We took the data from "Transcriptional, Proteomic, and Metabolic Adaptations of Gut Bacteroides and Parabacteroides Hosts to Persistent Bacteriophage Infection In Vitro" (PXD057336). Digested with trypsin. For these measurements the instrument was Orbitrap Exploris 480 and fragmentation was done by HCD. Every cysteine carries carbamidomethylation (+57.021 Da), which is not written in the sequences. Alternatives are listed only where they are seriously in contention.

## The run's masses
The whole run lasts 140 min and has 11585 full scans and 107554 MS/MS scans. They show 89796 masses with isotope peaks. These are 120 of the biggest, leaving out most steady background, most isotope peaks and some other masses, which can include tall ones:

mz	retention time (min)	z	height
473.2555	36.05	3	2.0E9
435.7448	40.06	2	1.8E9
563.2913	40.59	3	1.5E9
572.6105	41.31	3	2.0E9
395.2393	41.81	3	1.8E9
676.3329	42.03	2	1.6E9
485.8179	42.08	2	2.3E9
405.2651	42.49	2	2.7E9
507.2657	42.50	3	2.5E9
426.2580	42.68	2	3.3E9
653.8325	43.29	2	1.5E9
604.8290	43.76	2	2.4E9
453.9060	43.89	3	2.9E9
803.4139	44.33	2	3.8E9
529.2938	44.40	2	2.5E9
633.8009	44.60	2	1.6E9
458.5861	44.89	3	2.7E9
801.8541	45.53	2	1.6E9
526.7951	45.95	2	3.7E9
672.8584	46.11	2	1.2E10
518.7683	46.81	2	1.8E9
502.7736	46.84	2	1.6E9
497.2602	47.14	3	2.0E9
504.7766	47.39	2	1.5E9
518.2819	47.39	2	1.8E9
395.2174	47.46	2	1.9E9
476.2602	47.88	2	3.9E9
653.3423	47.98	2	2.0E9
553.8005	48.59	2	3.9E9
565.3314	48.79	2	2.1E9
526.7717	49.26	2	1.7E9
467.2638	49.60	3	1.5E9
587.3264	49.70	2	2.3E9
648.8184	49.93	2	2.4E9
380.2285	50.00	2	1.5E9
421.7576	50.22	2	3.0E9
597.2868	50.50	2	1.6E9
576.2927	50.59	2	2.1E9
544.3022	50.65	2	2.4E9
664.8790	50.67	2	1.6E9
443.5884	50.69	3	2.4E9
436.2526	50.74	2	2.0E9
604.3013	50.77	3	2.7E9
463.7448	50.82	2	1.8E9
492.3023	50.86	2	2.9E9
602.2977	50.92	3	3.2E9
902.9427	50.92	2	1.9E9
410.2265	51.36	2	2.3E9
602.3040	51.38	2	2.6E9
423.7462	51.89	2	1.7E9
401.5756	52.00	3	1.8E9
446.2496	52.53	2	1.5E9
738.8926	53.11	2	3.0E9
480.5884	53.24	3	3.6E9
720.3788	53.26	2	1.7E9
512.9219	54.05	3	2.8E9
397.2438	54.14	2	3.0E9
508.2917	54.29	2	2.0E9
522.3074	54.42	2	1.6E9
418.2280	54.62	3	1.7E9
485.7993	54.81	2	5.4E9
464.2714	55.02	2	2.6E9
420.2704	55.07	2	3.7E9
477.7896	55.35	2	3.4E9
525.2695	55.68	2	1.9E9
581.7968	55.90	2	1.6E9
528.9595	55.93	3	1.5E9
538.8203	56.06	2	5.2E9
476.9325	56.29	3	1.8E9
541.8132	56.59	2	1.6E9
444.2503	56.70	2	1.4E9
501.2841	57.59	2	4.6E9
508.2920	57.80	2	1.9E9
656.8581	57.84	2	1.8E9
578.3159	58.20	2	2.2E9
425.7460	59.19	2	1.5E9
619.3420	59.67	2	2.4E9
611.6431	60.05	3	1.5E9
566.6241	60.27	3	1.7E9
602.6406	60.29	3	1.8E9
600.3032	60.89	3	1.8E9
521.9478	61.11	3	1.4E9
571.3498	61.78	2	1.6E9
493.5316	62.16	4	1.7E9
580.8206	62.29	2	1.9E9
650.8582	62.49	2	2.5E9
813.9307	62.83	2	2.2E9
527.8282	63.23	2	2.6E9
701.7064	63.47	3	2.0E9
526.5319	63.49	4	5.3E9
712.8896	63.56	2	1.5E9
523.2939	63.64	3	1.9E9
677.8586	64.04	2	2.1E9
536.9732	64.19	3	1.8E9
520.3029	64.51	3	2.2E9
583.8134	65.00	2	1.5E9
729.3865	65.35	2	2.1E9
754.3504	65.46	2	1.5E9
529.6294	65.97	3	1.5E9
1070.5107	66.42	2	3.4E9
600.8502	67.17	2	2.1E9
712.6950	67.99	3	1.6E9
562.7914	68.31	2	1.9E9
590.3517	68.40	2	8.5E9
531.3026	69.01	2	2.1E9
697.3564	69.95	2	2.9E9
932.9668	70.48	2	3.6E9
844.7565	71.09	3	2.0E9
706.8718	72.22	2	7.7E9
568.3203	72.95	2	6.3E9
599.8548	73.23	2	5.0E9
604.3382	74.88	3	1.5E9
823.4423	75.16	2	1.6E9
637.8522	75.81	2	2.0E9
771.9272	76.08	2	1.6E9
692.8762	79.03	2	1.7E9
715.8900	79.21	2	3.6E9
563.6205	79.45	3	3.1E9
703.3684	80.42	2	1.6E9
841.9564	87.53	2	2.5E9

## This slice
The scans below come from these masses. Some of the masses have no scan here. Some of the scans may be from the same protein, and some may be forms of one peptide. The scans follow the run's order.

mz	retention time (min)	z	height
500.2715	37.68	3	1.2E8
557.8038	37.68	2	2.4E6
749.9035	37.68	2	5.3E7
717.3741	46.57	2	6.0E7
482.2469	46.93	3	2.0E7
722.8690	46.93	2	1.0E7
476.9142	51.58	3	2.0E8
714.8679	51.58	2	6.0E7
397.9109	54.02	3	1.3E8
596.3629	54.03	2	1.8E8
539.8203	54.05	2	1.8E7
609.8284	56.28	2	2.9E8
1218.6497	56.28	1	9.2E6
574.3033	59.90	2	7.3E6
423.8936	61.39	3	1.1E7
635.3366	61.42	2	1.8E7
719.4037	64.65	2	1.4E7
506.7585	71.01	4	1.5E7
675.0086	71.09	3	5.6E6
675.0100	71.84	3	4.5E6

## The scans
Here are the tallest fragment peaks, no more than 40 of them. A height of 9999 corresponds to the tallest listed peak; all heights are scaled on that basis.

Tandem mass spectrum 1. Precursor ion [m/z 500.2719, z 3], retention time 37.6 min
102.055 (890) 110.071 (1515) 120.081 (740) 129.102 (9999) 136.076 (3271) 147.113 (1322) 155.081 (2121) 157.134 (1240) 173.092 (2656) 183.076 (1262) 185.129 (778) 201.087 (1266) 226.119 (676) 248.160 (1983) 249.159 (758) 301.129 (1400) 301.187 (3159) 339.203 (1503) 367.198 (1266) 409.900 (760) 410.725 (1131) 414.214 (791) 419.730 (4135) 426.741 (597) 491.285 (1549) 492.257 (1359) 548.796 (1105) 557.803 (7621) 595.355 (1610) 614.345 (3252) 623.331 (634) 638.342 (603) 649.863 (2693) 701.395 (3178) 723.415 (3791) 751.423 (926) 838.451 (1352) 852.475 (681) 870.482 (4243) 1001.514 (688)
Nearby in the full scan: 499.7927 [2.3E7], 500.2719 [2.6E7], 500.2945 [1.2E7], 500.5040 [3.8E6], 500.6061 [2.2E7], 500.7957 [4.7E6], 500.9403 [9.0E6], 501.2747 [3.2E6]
Proposed peptide: EAALLYHSQGKPGK
Assignment confidence: 99%
Other candidates: none in contention
Source protein: NADP-dependent malic enzyme (EAJ06_14205, A0A415ACE7, Bacteroides intestinalis)
Peaks accounted for: a1 = 102.06, immonium H = 110.07, y1-H2O = 129.10, immonium Y = 136.08, y1 = 147.11, int PG = 155.08, int AL-CO = 157.13, a2 = 173.09, b2-H2O = 183.08, int AL = 185.13, b2 = 201.09, int YH = 301.13, y3 = 301.19, b4-H2O = 367.20, y11^3 = 409.90, y8-H2O^2 = 410.73, int LYH = 414.21, y8^2 = 419.73, y9-H2O^2 = 492.26, y10-H2O^2 = 548.80, y10^2 = 557.80, y11^2 = 614.35, y12^2 = 649.86, y7 = 701.40, y8 = 838.45, y9 = 1001.51
Apparently also in the isolation window: KFGAPHITK [z=2] - y2 = 248.16, y5 = 595.36, b6 = 638.34, y7 = 723.42, b7 = 751.42, b8 = 852.48, y8 = 870.48

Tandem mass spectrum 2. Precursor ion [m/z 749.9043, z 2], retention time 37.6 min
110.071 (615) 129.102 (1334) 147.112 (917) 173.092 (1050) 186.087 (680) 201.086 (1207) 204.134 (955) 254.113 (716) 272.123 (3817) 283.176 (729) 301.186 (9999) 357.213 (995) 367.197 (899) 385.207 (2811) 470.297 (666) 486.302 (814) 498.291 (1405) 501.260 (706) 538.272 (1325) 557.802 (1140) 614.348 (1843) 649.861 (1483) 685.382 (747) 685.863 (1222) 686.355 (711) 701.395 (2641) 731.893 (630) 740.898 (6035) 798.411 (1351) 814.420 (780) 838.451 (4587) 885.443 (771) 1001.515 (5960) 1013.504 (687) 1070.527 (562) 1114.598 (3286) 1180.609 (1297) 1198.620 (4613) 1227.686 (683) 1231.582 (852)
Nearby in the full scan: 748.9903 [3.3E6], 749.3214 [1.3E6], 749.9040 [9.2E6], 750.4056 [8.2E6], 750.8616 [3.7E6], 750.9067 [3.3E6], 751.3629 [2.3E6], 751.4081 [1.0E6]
Same neutral mass as scan 1, in a different charge state and at about the same time. Shared peaks include that scan's y1, y3, y7, y8, y9, y10^2, y11^2 and y12^2.
Proposed peptide: EAALLYHSQGKPGK
Assignment confidence: 99%
Other candidates: none in contention
Source protein: NADP-dependent malic enzyme (EAJ06_14205, A0A415ACE7, Bacteroides intestinalis)
Peaks accounted for: immonium H = 110.07, y1-H2O = 129.10, y1 = 147.11, a2 = 173.09, int QG = 186.09, b2 = 201.09, y2 = 204.13, b3-H2O = 254.11, b3 = 272.12, y3-H2O = 283.18, y3 = 301.19, a4 = 357.21, b4-H2O = 367.20, b4 = 385.21, a5 = 470.30, y5 = 486.30, b5 = 498.29, y9^2 = 501.26, y10^2 = 557.80, y11^2 = 614.35, y12^2 = 649.86, y13^2 = 685.38, y7 = 701.40, p-H2O^2 = 740.90, b7 = 798.41, y8 = 838.45, b8 = 885.44, y9 = 1001.52, b9 = 1013.50, b10 = 1070.53, y10 = 1114.60, b11-H2O = 1180.61, b11 = 1198.62, y11 = 1227.69

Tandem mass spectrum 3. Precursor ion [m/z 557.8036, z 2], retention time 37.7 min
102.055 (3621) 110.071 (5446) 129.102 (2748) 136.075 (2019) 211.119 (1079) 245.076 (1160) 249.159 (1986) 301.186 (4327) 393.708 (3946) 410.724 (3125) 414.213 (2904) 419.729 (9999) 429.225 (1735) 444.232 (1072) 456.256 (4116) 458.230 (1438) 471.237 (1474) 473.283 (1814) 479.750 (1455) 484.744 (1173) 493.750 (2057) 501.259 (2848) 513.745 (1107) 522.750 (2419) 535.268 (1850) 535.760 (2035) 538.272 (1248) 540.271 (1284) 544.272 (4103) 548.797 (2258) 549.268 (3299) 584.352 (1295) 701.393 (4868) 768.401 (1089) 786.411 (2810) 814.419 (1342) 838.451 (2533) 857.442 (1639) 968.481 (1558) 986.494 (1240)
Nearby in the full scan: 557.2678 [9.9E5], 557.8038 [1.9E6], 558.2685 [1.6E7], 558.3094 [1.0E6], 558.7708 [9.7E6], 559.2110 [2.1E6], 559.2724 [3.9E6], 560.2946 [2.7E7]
Against scan 1, this peptide measures about 384.20 Da lighter. The two peak together, so the shorter may have broken off the longer in the ion source. Recurring here: scan 1's y3, y7, y8 and y8^2.
Proposed peptide: LYHSQGKPGK
Assignment confidence: 99%
Other candidates: none in contention
Source protein: NADP-dependent malic enzyme (EAJ06_14205, A0A415ACE7, Bacteroides intestinalis)
Peaks accounted for: immonium H = 110.07, y1-H2O = 129.10, immonium Y = 136.08, a2 = 249.16, y3 = 301.19, y8-H2O^2 = 410.72, b3 = 414.21, y8^2 = 419.73, y9^2 = 501.26, p-H2O^2 = 548.80, y7 = 701.39, b7 = 814.42, y8 = 838.45

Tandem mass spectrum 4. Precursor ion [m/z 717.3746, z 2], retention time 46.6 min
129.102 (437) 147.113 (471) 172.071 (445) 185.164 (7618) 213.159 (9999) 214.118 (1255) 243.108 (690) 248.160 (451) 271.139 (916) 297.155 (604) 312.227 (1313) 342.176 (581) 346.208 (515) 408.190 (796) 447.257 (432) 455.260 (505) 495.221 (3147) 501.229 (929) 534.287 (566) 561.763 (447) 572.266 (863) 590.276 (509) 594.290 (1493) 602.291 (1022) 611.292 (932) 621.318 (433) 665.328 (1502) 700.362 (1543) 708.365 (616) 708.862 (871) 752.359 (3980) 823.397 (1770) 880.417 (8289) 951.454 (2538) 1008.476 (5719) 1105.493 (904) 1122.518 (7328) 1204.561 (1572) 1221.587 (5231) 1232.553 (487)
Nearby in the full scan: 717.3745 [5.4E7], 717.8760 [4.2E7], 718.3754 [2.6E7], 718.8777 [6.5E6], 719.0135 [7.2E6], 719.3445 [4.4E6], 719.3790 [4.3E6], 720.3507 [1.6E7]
Proposed peptide: IVVNGAGASAVSCTK
Assignment confidence: 99%
Other candidates: none in contention
Source protein: NADP-dependent malic enzyme (EAJ06_14205, A0A415ACE7, Bacteroides intestinalis)
Peaks accounted for: y1-H2O = 129.10, y1 = 147.11, int NG = 172.07, a2 = 185.16, b2 = 213.16, int VN = 214.12, int NGA = 243.11, y2 = 248.16, int VNG = 271.14, b3 = 312.23, int VNGA = 342.18, y3 = 408.19, y4 = 495.22, y12^2 = 561.76, y5 = 594.29, y13-H2O^2 = 602.29, y13^2 = 611.29, y6 = 665.33, p-H2O^2 = 708.37, p-NH3^2 = 708.86, y7 = 752.36, y8 = 823.40, y9 = 880.42, y10 = 951.45, y11 = 1008.48, y12-NH3 = 1105.49, y12 = 1122.52, y13-NH3 = 1204.56, y13 = 1221.59

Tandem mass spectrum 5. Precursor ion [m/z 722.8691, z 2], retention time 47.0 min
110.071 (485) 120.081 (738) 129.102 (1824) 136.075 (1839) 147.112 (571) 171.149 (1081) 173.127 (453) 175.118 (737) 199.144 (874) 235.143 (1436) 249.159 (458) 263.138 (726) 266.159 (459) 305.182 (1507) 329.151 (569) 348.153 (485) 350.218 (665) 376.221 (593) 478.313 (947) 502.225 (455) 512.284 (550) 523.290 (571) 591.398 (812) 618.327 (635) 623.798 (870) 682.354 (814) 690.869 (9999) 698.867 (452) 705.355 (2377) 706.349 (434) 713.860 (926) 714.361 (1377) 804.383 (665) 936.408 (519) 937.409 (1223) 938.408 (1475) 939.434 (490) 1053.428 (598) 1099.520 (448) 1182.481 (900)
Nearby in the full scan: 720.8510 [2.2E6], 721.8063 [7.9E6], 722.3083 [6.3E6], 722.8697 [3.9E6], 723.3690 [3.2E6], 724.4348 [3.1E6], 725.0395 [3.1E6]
Proposed peptide: VVFAEGSHPNM(ox)LK
Assignment confidence: 90%
Other candidates: none in contention
Source protein: NADP-dependent malic enzyme (EAJ06_14205, A0A415ACE7, Bacteroides intestinalis)
Peaks accounted for: immonium H = 110.07, immonium F = 120.08, y1-H2O = 129.10, y1 = 147.11, a2 = 171.15, b2 = 199.14, y5 = 618.33, y11^2 = 623.80, p-CH4SO^2 = 690.87, p-H2O^2 = 713.86, p-H2O^2 13C = 714.36, y10 = 1099.52

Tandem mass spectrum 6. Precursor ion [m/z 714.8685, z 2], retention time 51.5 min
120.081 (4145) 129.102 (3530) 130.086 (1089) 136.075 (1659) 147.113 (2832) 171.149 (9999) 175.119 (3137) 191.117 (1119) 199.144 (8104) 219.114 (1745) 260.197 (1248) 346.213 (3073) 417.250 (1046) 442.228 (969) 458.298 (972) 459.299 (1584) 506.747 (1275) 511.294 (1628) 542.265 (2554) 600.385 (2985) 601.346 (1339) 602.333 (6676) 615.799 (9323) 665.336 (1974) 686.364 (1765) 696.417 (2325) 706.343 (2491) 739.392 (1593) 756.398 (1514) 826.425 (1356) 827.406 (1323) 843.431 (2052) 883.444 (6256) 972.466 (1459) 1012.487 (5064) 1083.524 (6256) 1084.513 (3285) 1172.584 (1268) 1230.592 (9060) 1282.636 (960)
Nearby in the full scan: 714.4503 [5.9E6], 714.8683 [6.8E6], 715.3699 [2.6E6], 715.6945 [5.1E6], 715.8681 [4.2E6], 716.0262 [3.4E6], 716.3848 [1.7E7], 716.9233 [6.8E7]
Compared with scan 5, this peptide measures about 16.00 Da lighter. Shared peaks include that scan's b2 and y1. Moved by the same mass, divided by the ion's charge: scan 5's y5 to 602.33, y10 to 1083.52, y11^2 to 615.80.
Proposed peptide: VVFAEGSHPNMLK
Assignment confidence: 99%
Other candidates: none in contention
Source protein: NADP-dependent malic enzyme (EAJ06_14205, A0A415ACE7, Bacteroides intestinalis)
Peaks accounted for: immonium F = 120.08, y1-H2O = 129.10, y1-NH3 = 130.09, y1 = 147.11, a2 = 171.15, int FA-CO = 191.12, b2 = 199.14, int FA = 219.11, y2 = 260.20, b3 = 346.21, b4 = 417.25, y8^2 = 442.23, y9^2 = 506.75, y10^2 = 542.27, y5 = 602.33, y11^2 = 615.80, y12^2 = 665.34, y6 = 739.39, y7 = 826.43, b8 = 827.41, y8 = 883.44, y9 = 1012.49, y10 = 1083.52, y11 = 1230.59

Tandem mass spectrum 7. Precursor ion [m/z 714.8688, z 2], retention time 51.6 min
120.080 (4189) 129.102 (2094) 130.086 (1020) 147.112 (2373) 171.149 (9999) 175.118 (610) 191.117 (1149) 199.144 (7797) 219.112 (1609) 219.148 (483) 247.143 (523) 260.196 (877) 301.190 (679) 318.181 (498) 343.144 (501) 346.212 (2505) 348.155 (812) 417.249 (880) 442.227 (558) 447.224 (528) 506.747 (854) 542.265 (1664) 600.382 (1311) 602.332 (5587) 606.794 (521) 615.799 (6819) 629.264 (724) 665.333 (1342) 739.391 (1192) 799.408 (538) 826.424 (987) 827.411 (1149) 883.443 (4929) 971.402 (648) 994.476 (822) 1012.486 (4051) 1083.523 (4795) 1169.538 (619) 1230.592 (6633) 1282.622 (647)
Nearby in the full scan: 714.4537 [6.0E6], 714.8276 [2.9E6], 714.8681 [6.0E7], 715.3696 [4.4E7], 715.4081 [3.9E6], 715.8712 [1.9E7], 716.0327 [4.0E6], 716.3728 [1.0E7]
Same precursor as scan 6 and at about the same time. Shared peaks include scan 6's y8^2, y9, y9^2, y10, y10^2, y11, y11^2 and y12^2.
Proposed peptide: VVFAEGSHPNMLK
Assignment confidence: 99%
Other candidates: none in contention
Source protein: NADP-dependent malic enzyme (EAJ06_14205, A0A415ACE7, Bacteroides intestinalis)
Peaks accounted for: immonium F = 120.08, y1-H2O = 129.10, y1-NH3 = 130.09, y1 = 147.11, a2 = 171.15, int FA-CO = 191.12, b2 = 199.14, int FA = 219.11, int VF-CO = 219.15, int VF = 247.14, y2 = 260.20, int VFA = 318.18, int PNM = 343.14, b3 = 346.21, int FAE = 348.16, b4 = 417.25, y8^2 = 442.23, int VFAE = 447.22, y9^2 = 506.75, y10^2 = 542.27, y5 = 602.33, y11-H2O^2 = 606.79, y11^2 = 615.80, y12^2 = 665.33, y6 = 739.39, y7 = 826.42, y8 = 883.44, y9-H2O = 994.48, y9 = 1012.49, y10 = 1083.52, b11 = 1169.54, y11 = 1230.59, b12 = 1282.62

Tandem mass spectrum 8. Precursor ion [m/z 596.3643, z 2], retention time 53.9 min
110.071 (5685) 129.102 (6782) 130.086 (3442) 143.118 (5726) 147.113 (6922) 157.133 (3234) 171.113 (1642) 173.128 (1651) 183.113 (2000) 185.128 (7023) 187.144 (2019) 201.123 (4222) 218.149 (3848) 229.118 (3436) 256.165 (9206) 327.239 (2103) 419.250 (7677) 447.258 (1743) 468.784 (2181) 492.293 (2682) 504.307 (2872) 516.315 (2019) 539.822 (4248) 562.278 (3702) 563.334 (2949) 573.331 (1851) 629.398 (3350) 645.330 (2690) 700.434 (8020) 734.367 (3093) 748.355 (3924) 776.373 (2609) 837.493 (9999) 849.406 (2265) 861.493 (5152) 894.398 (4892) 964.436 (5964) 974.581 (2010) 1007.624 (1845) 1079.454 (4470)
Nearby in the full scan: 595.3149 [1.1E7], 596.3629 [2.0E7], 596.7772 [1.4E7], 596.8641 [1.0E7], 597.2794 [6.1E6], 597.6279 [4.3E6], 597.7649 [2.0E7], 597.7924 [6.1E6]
Proposed peptide: IAAVHAIANLAK
Assignment confidence: 99%
Other candidates: none in contention
Source protein: NADP-dependent malic enzyme (EAJ06_14205, A0A415ACE7, Bacteroides intestinalis)
Peaks accounted for: immonium H = 110.07, y1-H2O = 129.10, y1-NH3 = 130.09, int AV-CO = 143.12, y1 = 147.11, a2 = 157.13, int AV = 171.11, b2 = 185.13, y2-NH3 = 201.12, y2 = 218.15, b3 = 256.17, y8^2 = 419.25, y9^2 = 468.78, b5 = 492.29, y10^2 = 504.31, y5 = 516.32, y11^2 = 539.82, b6 = 563.33, y6 = 629.40, y7 = 700.43, y8 = 837.49, b9 = 861.49, b10 = 974.58
Apparently also in the isolation window: LDDTWDATAGK [z=2] - b2 = 229.12, y5 = 447.26, y6 = 562.28, y8 = 849.41, y9 = 964.44

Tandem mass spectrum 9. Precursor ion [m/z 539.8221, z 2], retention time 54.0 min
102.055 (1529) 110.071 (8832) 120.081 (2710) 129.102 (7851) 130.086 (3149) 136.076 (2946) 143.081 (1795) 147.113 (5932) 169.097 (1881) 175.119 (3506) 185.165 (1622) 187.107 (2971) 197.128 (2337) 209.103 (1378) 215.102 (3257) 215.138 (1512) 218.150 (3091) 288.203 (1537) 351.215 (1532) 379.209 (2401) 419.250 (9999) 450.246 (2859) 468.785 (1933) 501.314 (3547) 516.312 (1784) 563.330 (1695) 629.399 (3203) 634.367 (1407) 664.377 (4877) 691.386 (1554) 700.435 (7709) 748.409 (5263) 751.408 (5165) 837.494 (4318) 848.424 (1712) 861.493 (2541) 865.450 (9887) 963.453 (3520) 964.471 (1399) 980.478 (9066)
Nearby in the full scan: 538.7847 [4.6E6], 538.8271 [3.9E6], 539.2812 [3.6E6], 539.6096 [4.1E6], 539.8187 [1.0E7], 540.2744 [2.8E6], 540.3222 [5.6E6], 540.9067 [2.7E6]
Compared with scan 8, this peptide measures about 113.08 Da lighter. The two peak together, so the shorter may have broken off the longer in the ion source. Recurring here: scan 8's y1, y2, y5, y6, y7, y8, y8^2 and y9^2. Moved by the same mass: scan 8's b3 to 143.08 (b2 here), b5 to 379.21 (b4 here), b6 to 450.25 (b5 here), b9 to 748.41 (b8 here), b10 to 861.49 (b9 here).
Proposed peptide: AAVHAIANLAK
Assignment confidence: 99%
Other candidates: none in contention
Source protein: NADP-dependent malic enzyme (EAJ06_14205, A0A415ACE7, Bacteroides intestinalis)
Peaks accounted for: immonium H = 110.07, y1-H2O = 129.10, y1-NH3 = 130.09, b2 = 143.08, y1 = 147.11, int HA = 209.10, y2 = 218.15, a4 = 351.22, b4 = 379.21, y8^2 = 419.25, b5 = 450.25, y9^2 = 468.79, y5 = 516.31, b6 = 563.33, y6 = 629.40, b7 = 634.37, y7 = 700.44, b8 = 748.41, y8 = 837.49, b9 = 861.49

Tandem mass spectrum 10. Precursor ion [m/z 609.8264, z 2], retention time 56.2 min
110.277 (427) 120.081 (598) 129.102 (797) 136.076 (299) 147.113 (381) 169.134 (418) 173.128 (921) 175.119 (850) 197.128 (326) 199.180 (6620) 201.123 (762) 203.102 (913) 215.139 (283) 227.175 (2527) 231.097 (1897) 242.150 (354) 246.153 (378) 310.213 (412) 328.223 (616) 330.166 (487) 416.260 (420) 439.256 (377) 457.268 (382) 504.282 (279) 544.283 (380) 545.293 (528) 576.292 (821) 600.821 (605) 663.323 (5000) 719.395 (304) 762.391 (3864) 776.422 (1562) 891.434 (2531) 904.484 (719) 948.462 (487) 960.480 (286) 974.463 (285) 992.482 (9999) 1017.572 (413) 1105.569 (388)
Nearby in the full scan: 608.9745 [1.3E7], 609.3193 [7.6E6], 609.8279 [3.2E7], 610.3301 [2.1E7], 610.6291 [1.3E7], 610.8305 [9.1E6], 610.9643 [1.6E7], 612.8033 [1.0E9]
Proposed peptide: LITEVSCAVAR
Assignment confidence: 99%
Other candidates: none in contention
Source protein: NADP-dependent malic enzyme (EAJ06_14205, A0A415ACE7, Bacteroides intestinalis)
Peaks accounted for: y1 = 175.12, int IT-H2O = 197.13, a2 = 199.18, int TE-CO = 203.10, int IT = 215.14, b2 = 227.18, int TE = 231.10, int AVA = 242.15, y2 = 246.15, b3-H2O = 310.21, b3 = 328.22, int TEV = 330.17, y4 = 416.26, b4-H2O = 439.26, b4 = 457.27, y10-H2O^2 = 544.28, y5 = 576.29, p-H2O^2 = 600.82, y6 = 663.32, y7 = 762.39, y8 = 891.43, y9-H2O = 974.46, y9 = 992.48, y10 = 1105.57

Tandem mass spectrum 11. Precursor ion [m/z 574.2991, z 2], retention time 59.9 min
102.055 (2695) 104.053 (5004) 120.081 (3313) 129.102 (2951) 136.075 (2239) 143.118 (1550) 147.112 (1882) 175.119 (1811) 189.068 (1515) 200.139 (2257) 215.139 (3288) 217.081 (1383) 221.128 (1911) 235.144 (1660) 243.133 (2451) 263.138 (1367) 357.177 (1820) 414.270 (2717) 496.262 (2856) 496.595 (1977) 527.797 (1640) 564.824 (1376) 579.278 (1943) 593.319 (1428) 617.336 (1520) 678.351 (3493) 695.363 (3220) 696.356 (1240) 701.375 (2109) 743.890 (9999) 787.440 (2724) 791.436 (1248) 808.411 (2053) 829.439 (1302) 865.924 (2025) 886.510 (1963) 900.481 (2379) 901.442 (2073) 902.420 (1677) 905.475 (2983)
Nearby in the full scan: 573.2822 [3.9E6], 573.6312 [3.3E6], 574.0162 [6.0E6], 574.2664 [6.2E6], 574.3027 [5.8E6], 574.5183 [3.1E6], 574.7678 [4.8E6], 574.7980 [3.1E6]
Proposed peptide: LENIVMVDSK
Assignment confidence: 90%
Other candidates: none in contention
Source protein: NADP-dependent malic enzyme (EAJ06_14205, A0A415ACE7, Bacteroides intestinalis)
Peaks accounted for: immonium E = 102.06, immonium M = 104.05, y1-H2O = 129.10, y1 = 147.11, a2 = 215.14, b2 = 243.13, b3 = 357.18, y5 = 579.28, y6 = 678.35, y7 = 791.44, y8 = 905.48

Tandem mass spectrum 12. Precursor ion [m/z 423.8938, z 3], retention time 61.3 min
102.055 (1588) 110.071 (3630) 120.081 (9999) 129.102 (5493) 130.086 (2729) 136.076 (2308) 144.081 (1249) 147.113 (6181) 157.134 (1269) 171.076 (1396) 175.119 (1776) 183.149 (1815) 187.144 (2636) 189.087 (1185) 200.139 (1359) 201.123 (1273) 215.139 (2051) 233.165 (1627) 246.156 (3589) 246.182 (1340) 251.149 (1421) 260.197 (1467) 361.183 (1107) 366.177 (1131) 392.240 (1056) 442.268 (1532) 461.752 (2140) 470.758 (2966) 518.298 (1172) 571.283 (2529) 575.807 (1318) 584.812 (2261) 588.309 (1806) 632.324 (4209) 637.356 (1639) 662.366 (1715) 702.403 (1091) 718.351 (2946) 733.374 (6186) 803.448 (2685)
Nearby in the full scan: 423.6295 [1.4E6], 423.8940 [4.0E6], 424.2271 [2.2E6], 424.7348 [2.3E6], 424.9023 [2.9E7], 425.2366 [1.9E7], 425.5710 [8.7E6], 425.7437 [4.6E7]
Proposed peptide: TDIHTLEEAIK
Assignment confidence: 99%
Other candidates: none in contention
Source protein: NADP-dependent malic enzyme (EAJ06_14205, A0A415ACE7, Bacteroides intestinalis)
Peaks accounted for: immonium E = 102.06, immonium H = 110.07, y1-H2O = 129.10, y1-NH3 = 130.09, y1 = 147.11, a2 = 189.09, y2 = 260.20, int DIH = 366.18, y4-H2O = 442.27, y8-H2O^2 = 461.75, y8^2 = 470.76, y9-H2O^2 = 518.30, y10-H2O^2 = 575.81, y10^2 = 584.81, y6 = 702.40, y7 = 803.45

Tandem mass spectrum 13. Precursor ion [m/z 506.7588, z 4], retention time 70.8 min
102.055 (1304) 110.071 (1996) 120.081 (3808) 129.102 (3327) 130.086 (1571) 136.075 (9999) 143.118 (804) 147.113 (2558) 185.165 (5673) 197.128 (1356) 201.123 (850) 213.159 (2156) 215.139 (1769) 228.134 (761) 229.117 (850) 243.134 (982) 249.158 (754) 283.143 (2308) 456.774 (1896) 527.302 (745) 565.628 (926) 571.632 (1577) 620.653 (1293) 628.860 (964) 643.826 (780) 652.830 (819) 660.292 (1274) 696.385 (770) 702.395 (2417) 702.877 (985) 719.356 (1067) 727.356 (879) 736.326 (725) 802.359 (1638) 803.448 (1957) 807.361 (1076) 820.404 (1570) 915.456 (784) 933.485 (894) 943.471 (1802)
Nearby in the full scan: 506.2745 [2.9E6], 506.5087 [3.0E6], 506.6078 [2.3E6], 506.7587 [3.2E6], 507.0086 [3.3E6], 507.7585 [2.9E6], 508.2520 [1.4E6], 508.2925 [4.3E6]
Proposed peptide: YFATDRTDIHTLEEAIK with an M+1 precursor
Assignment confidence: 90%
Other candidates: none in contention
Source protein: NADP-dependent malic enzyme (EAJ06_14205, A0A415ACE7, Bacteroides intestinalis)
Peaks accounted for: immonium E = 102.06, immonium H = 110.07, immonium F = 120.08, y1-H2O = 129.10, y1-NH3 = 130.09, immonium Y = 136.08, y1 = 147.11, int TL-H2O = 197.13, int DI-CO = 201.12, int TL = 215.14, int DI = 229.12, int LE = 243.13, a2 = 283.14, y9^2 = 527.30, y15^3 = 571.63, y16^3 = 620.65, y7 = 803.45

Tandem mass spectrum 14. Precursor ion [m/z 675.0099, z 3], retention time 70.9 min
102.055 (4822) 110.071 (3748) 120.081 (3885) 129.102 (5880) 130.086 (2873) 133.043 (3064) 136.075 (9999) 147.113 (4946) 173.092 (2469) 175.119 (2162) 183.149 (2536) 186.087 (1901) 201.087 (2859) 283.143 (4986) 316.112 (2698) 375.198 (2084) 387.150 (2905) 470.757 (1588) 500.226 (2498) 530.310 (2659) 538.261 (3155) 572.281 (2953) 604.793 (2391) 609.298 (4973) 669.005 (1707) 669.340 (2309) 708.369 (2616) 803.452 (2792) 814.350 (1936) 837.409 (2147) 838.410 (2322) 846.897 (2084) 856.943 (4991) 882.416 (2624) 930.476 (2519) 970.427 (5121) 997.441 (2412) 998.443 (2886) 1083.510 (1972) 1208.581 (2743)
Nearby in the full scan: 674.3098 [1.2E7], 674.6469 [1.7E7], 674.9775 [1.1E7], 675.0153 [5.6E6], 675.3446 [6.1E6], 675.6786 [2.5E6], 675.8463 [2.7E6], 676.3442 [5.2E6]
Relative to scan 12, the neutral mass is about 753.35 Da heavier. The peaks in common include scan 12's y1, y7 and y8^2.
Proposed peptide: YFATDRTDIHTLEEAIK
Assignment confidence: 99%
Other candidates: none in contention
Source protein: NADP-dependent malic enzyme (EAJ06_14205, A0A415ACE7, Bacteroides intestinalis)
Peaks accounted for: immonium E = 102.06, immonium H = 110.07, immonium F = 120.08, y1-H2O = 129.10, y1-NH3 = 130.09, immonium Y = 136.08, y1 = 147.11, int AT = 173.09, a2 = 283.14, y8^2 = 470.76, p-H2O^3 = 669.01, p-NH3^3 = 669.34, y7 = 803.45, b14^2 = 846.90, y15^2 = 856.94, b15^2 = 882.42, y16^2 = 930.48, b8 = 970.43, b9 = 1083.51
Apparently also in the isolation window: AEDAINAEPLCEVAYNNK [z=3] - b2 = 201.09, b3 = 316.11, y3 = 375.20, b4 = 387.15, y4 = 538.26, y5 = 609.30, y6 = 708.37, y7 = 837.41, y8 = 997.44

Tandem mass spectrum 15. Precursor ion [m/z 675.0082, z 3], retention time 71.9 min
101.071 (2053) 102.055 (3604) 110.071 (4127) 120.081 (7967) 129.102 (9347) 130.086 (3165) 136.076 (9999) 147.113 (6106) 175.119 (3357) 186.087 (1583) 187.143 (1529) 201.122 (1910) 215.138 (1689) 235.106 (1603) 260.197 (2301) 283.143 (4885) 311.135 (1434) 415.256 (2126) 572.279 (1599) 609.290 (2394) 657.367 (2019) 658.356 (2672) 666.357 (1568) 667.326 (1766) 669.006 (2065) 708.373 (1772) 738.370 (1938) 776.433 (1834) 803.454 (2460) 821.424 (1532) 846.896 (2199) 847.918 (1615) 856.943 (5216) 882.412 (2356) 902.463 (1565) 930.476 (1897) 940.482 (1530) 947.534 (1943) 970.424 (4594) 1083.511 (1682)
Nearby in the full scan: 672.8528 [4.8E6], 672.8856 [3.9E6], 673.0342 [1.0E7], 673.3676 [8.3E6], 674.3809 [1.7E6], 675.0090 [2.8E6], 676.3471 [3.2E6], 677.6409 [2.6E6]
Same precursor as scan 14. Shared peaks include scan 14's b8, b9, b14^2, b15^2, y1, y7, y15^2 and y16^2.
Proposed peptide: YFATDRTDIHTLEEAIK
Assignment confidence: 99%
Other candidates: none in contention
Source protein: NADP-dependent malic enzyme (EAJ06_14205, A0A415ACE7, Bacteroides intestinalis)
Peaks accounted for: immonium E = 102.06, immonium H = 110.07, immonium F = 120.08, y1-H2O = 129.10, y1-NH3 = 130.09, immonium Y = 136.08, y1 = 147.11, int TL-CO = 187.14, int TL = 215.14, y2 = 260.20, a2 = 283.14, b2 = 311.14, p-H2O^3 = 669.01, y7 = 803.45, y14^2 = 821.42, b14^2 = 846.90, y15^2 = 856.94, b15^2 = 882.41, y16^2 = 930.48, b8 = 970.42, b9 = 1083.51

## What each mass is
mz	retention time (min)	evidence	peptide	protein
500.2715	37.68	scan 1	EAALLYHSQGKPGK	NADP-dependent malic enzyme (A0A415ACE7)
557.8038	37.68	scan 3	LYHSQGKPGK	NADP-dependent malic enzyme (A0A415ACE7)
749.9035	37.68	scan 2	EAALLYHSQGKPGK	NADP-dependent malic enzyme (A0A415ACE7)
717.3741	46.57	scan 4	IVVNGAGASAVSCTK	NADP-dependent malic enzyme (A0A415ACE7)
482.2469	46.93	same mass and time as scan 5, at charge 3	VVFAEGSHPNM(ox)LK	NADP-dependent malic enzyme (A0A415ACE7)
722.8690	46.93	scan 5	VVFAEGSHPNM(ox)LK	NADP-dependent malic enzyme (A0A415ACE7)
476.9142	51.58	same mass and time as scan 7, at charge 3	VVFAEGSHPNMLK	NADP-dependent malic enzyme (A0A415ACE7)
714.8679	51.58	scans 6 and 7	VVFAEGSHPNMLK	NADP-dependent malic enzyme (A0A415ACE7)
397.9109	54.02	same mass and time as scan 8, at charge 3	IAAVHAIANLAK	NADP-dependent malic enzyme (A0A415ACE7)
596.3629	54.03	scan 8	IAAVHAIANLAK	NADP-dependent malic enzyme (A0A415ACE7)
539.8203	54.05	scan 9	AAVHAIANLAK	NADP-dependent malic enzyme (A0A415ACE7)
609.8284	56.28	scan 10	LITEVSCAVAR	NADP-dependent malic enzyme (A0A415ACE7)
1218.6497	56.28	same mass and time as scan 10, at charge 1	LITEVSCAVAR	NADP-dependent malic enzyme (A0A415ACE7)
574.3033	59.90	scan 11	LENIVMVDSK	NADP-dependent malic enzyme (A0A415ACE7)
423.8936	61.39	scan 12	TDIHTLEEAIK	NADP-dependent malic enzyme (A0A415ACE7)
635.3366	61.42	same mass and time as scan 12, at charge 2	TDIHTLEEAIK	NADP-dependent malic enzyme (A0A415ACE7)
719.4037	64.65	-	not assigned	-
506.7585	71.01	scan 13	YFATDRTDIHTLEEAIK with an M+1 precursor	NADP-dependent malic enzyme (A0A415ACE7)
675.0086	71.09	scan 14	YFATDRTDIHTLEEAIK	NADP-dependent malic enzyme (A0A415ACE7)
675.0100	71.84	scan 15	YFATDRTDIHTLEEAIK	NADP-dependent malic enzyme (A0A415ACE7)

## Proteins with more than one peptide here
- Scans 1, 2, 3, 4, 5, 6, 7, 8, 9, 10, 11, 12, 13, 14 and 15: 10 peptides of NADP-dependent malic enzyme (EAJ06_14205, A0A415ACE7, Bacteroides intestinalis). These scans cover residues 7-20, 190-204, 213-222, 238-254, 344-355, 387-397 and 444-456 of its 762 residues.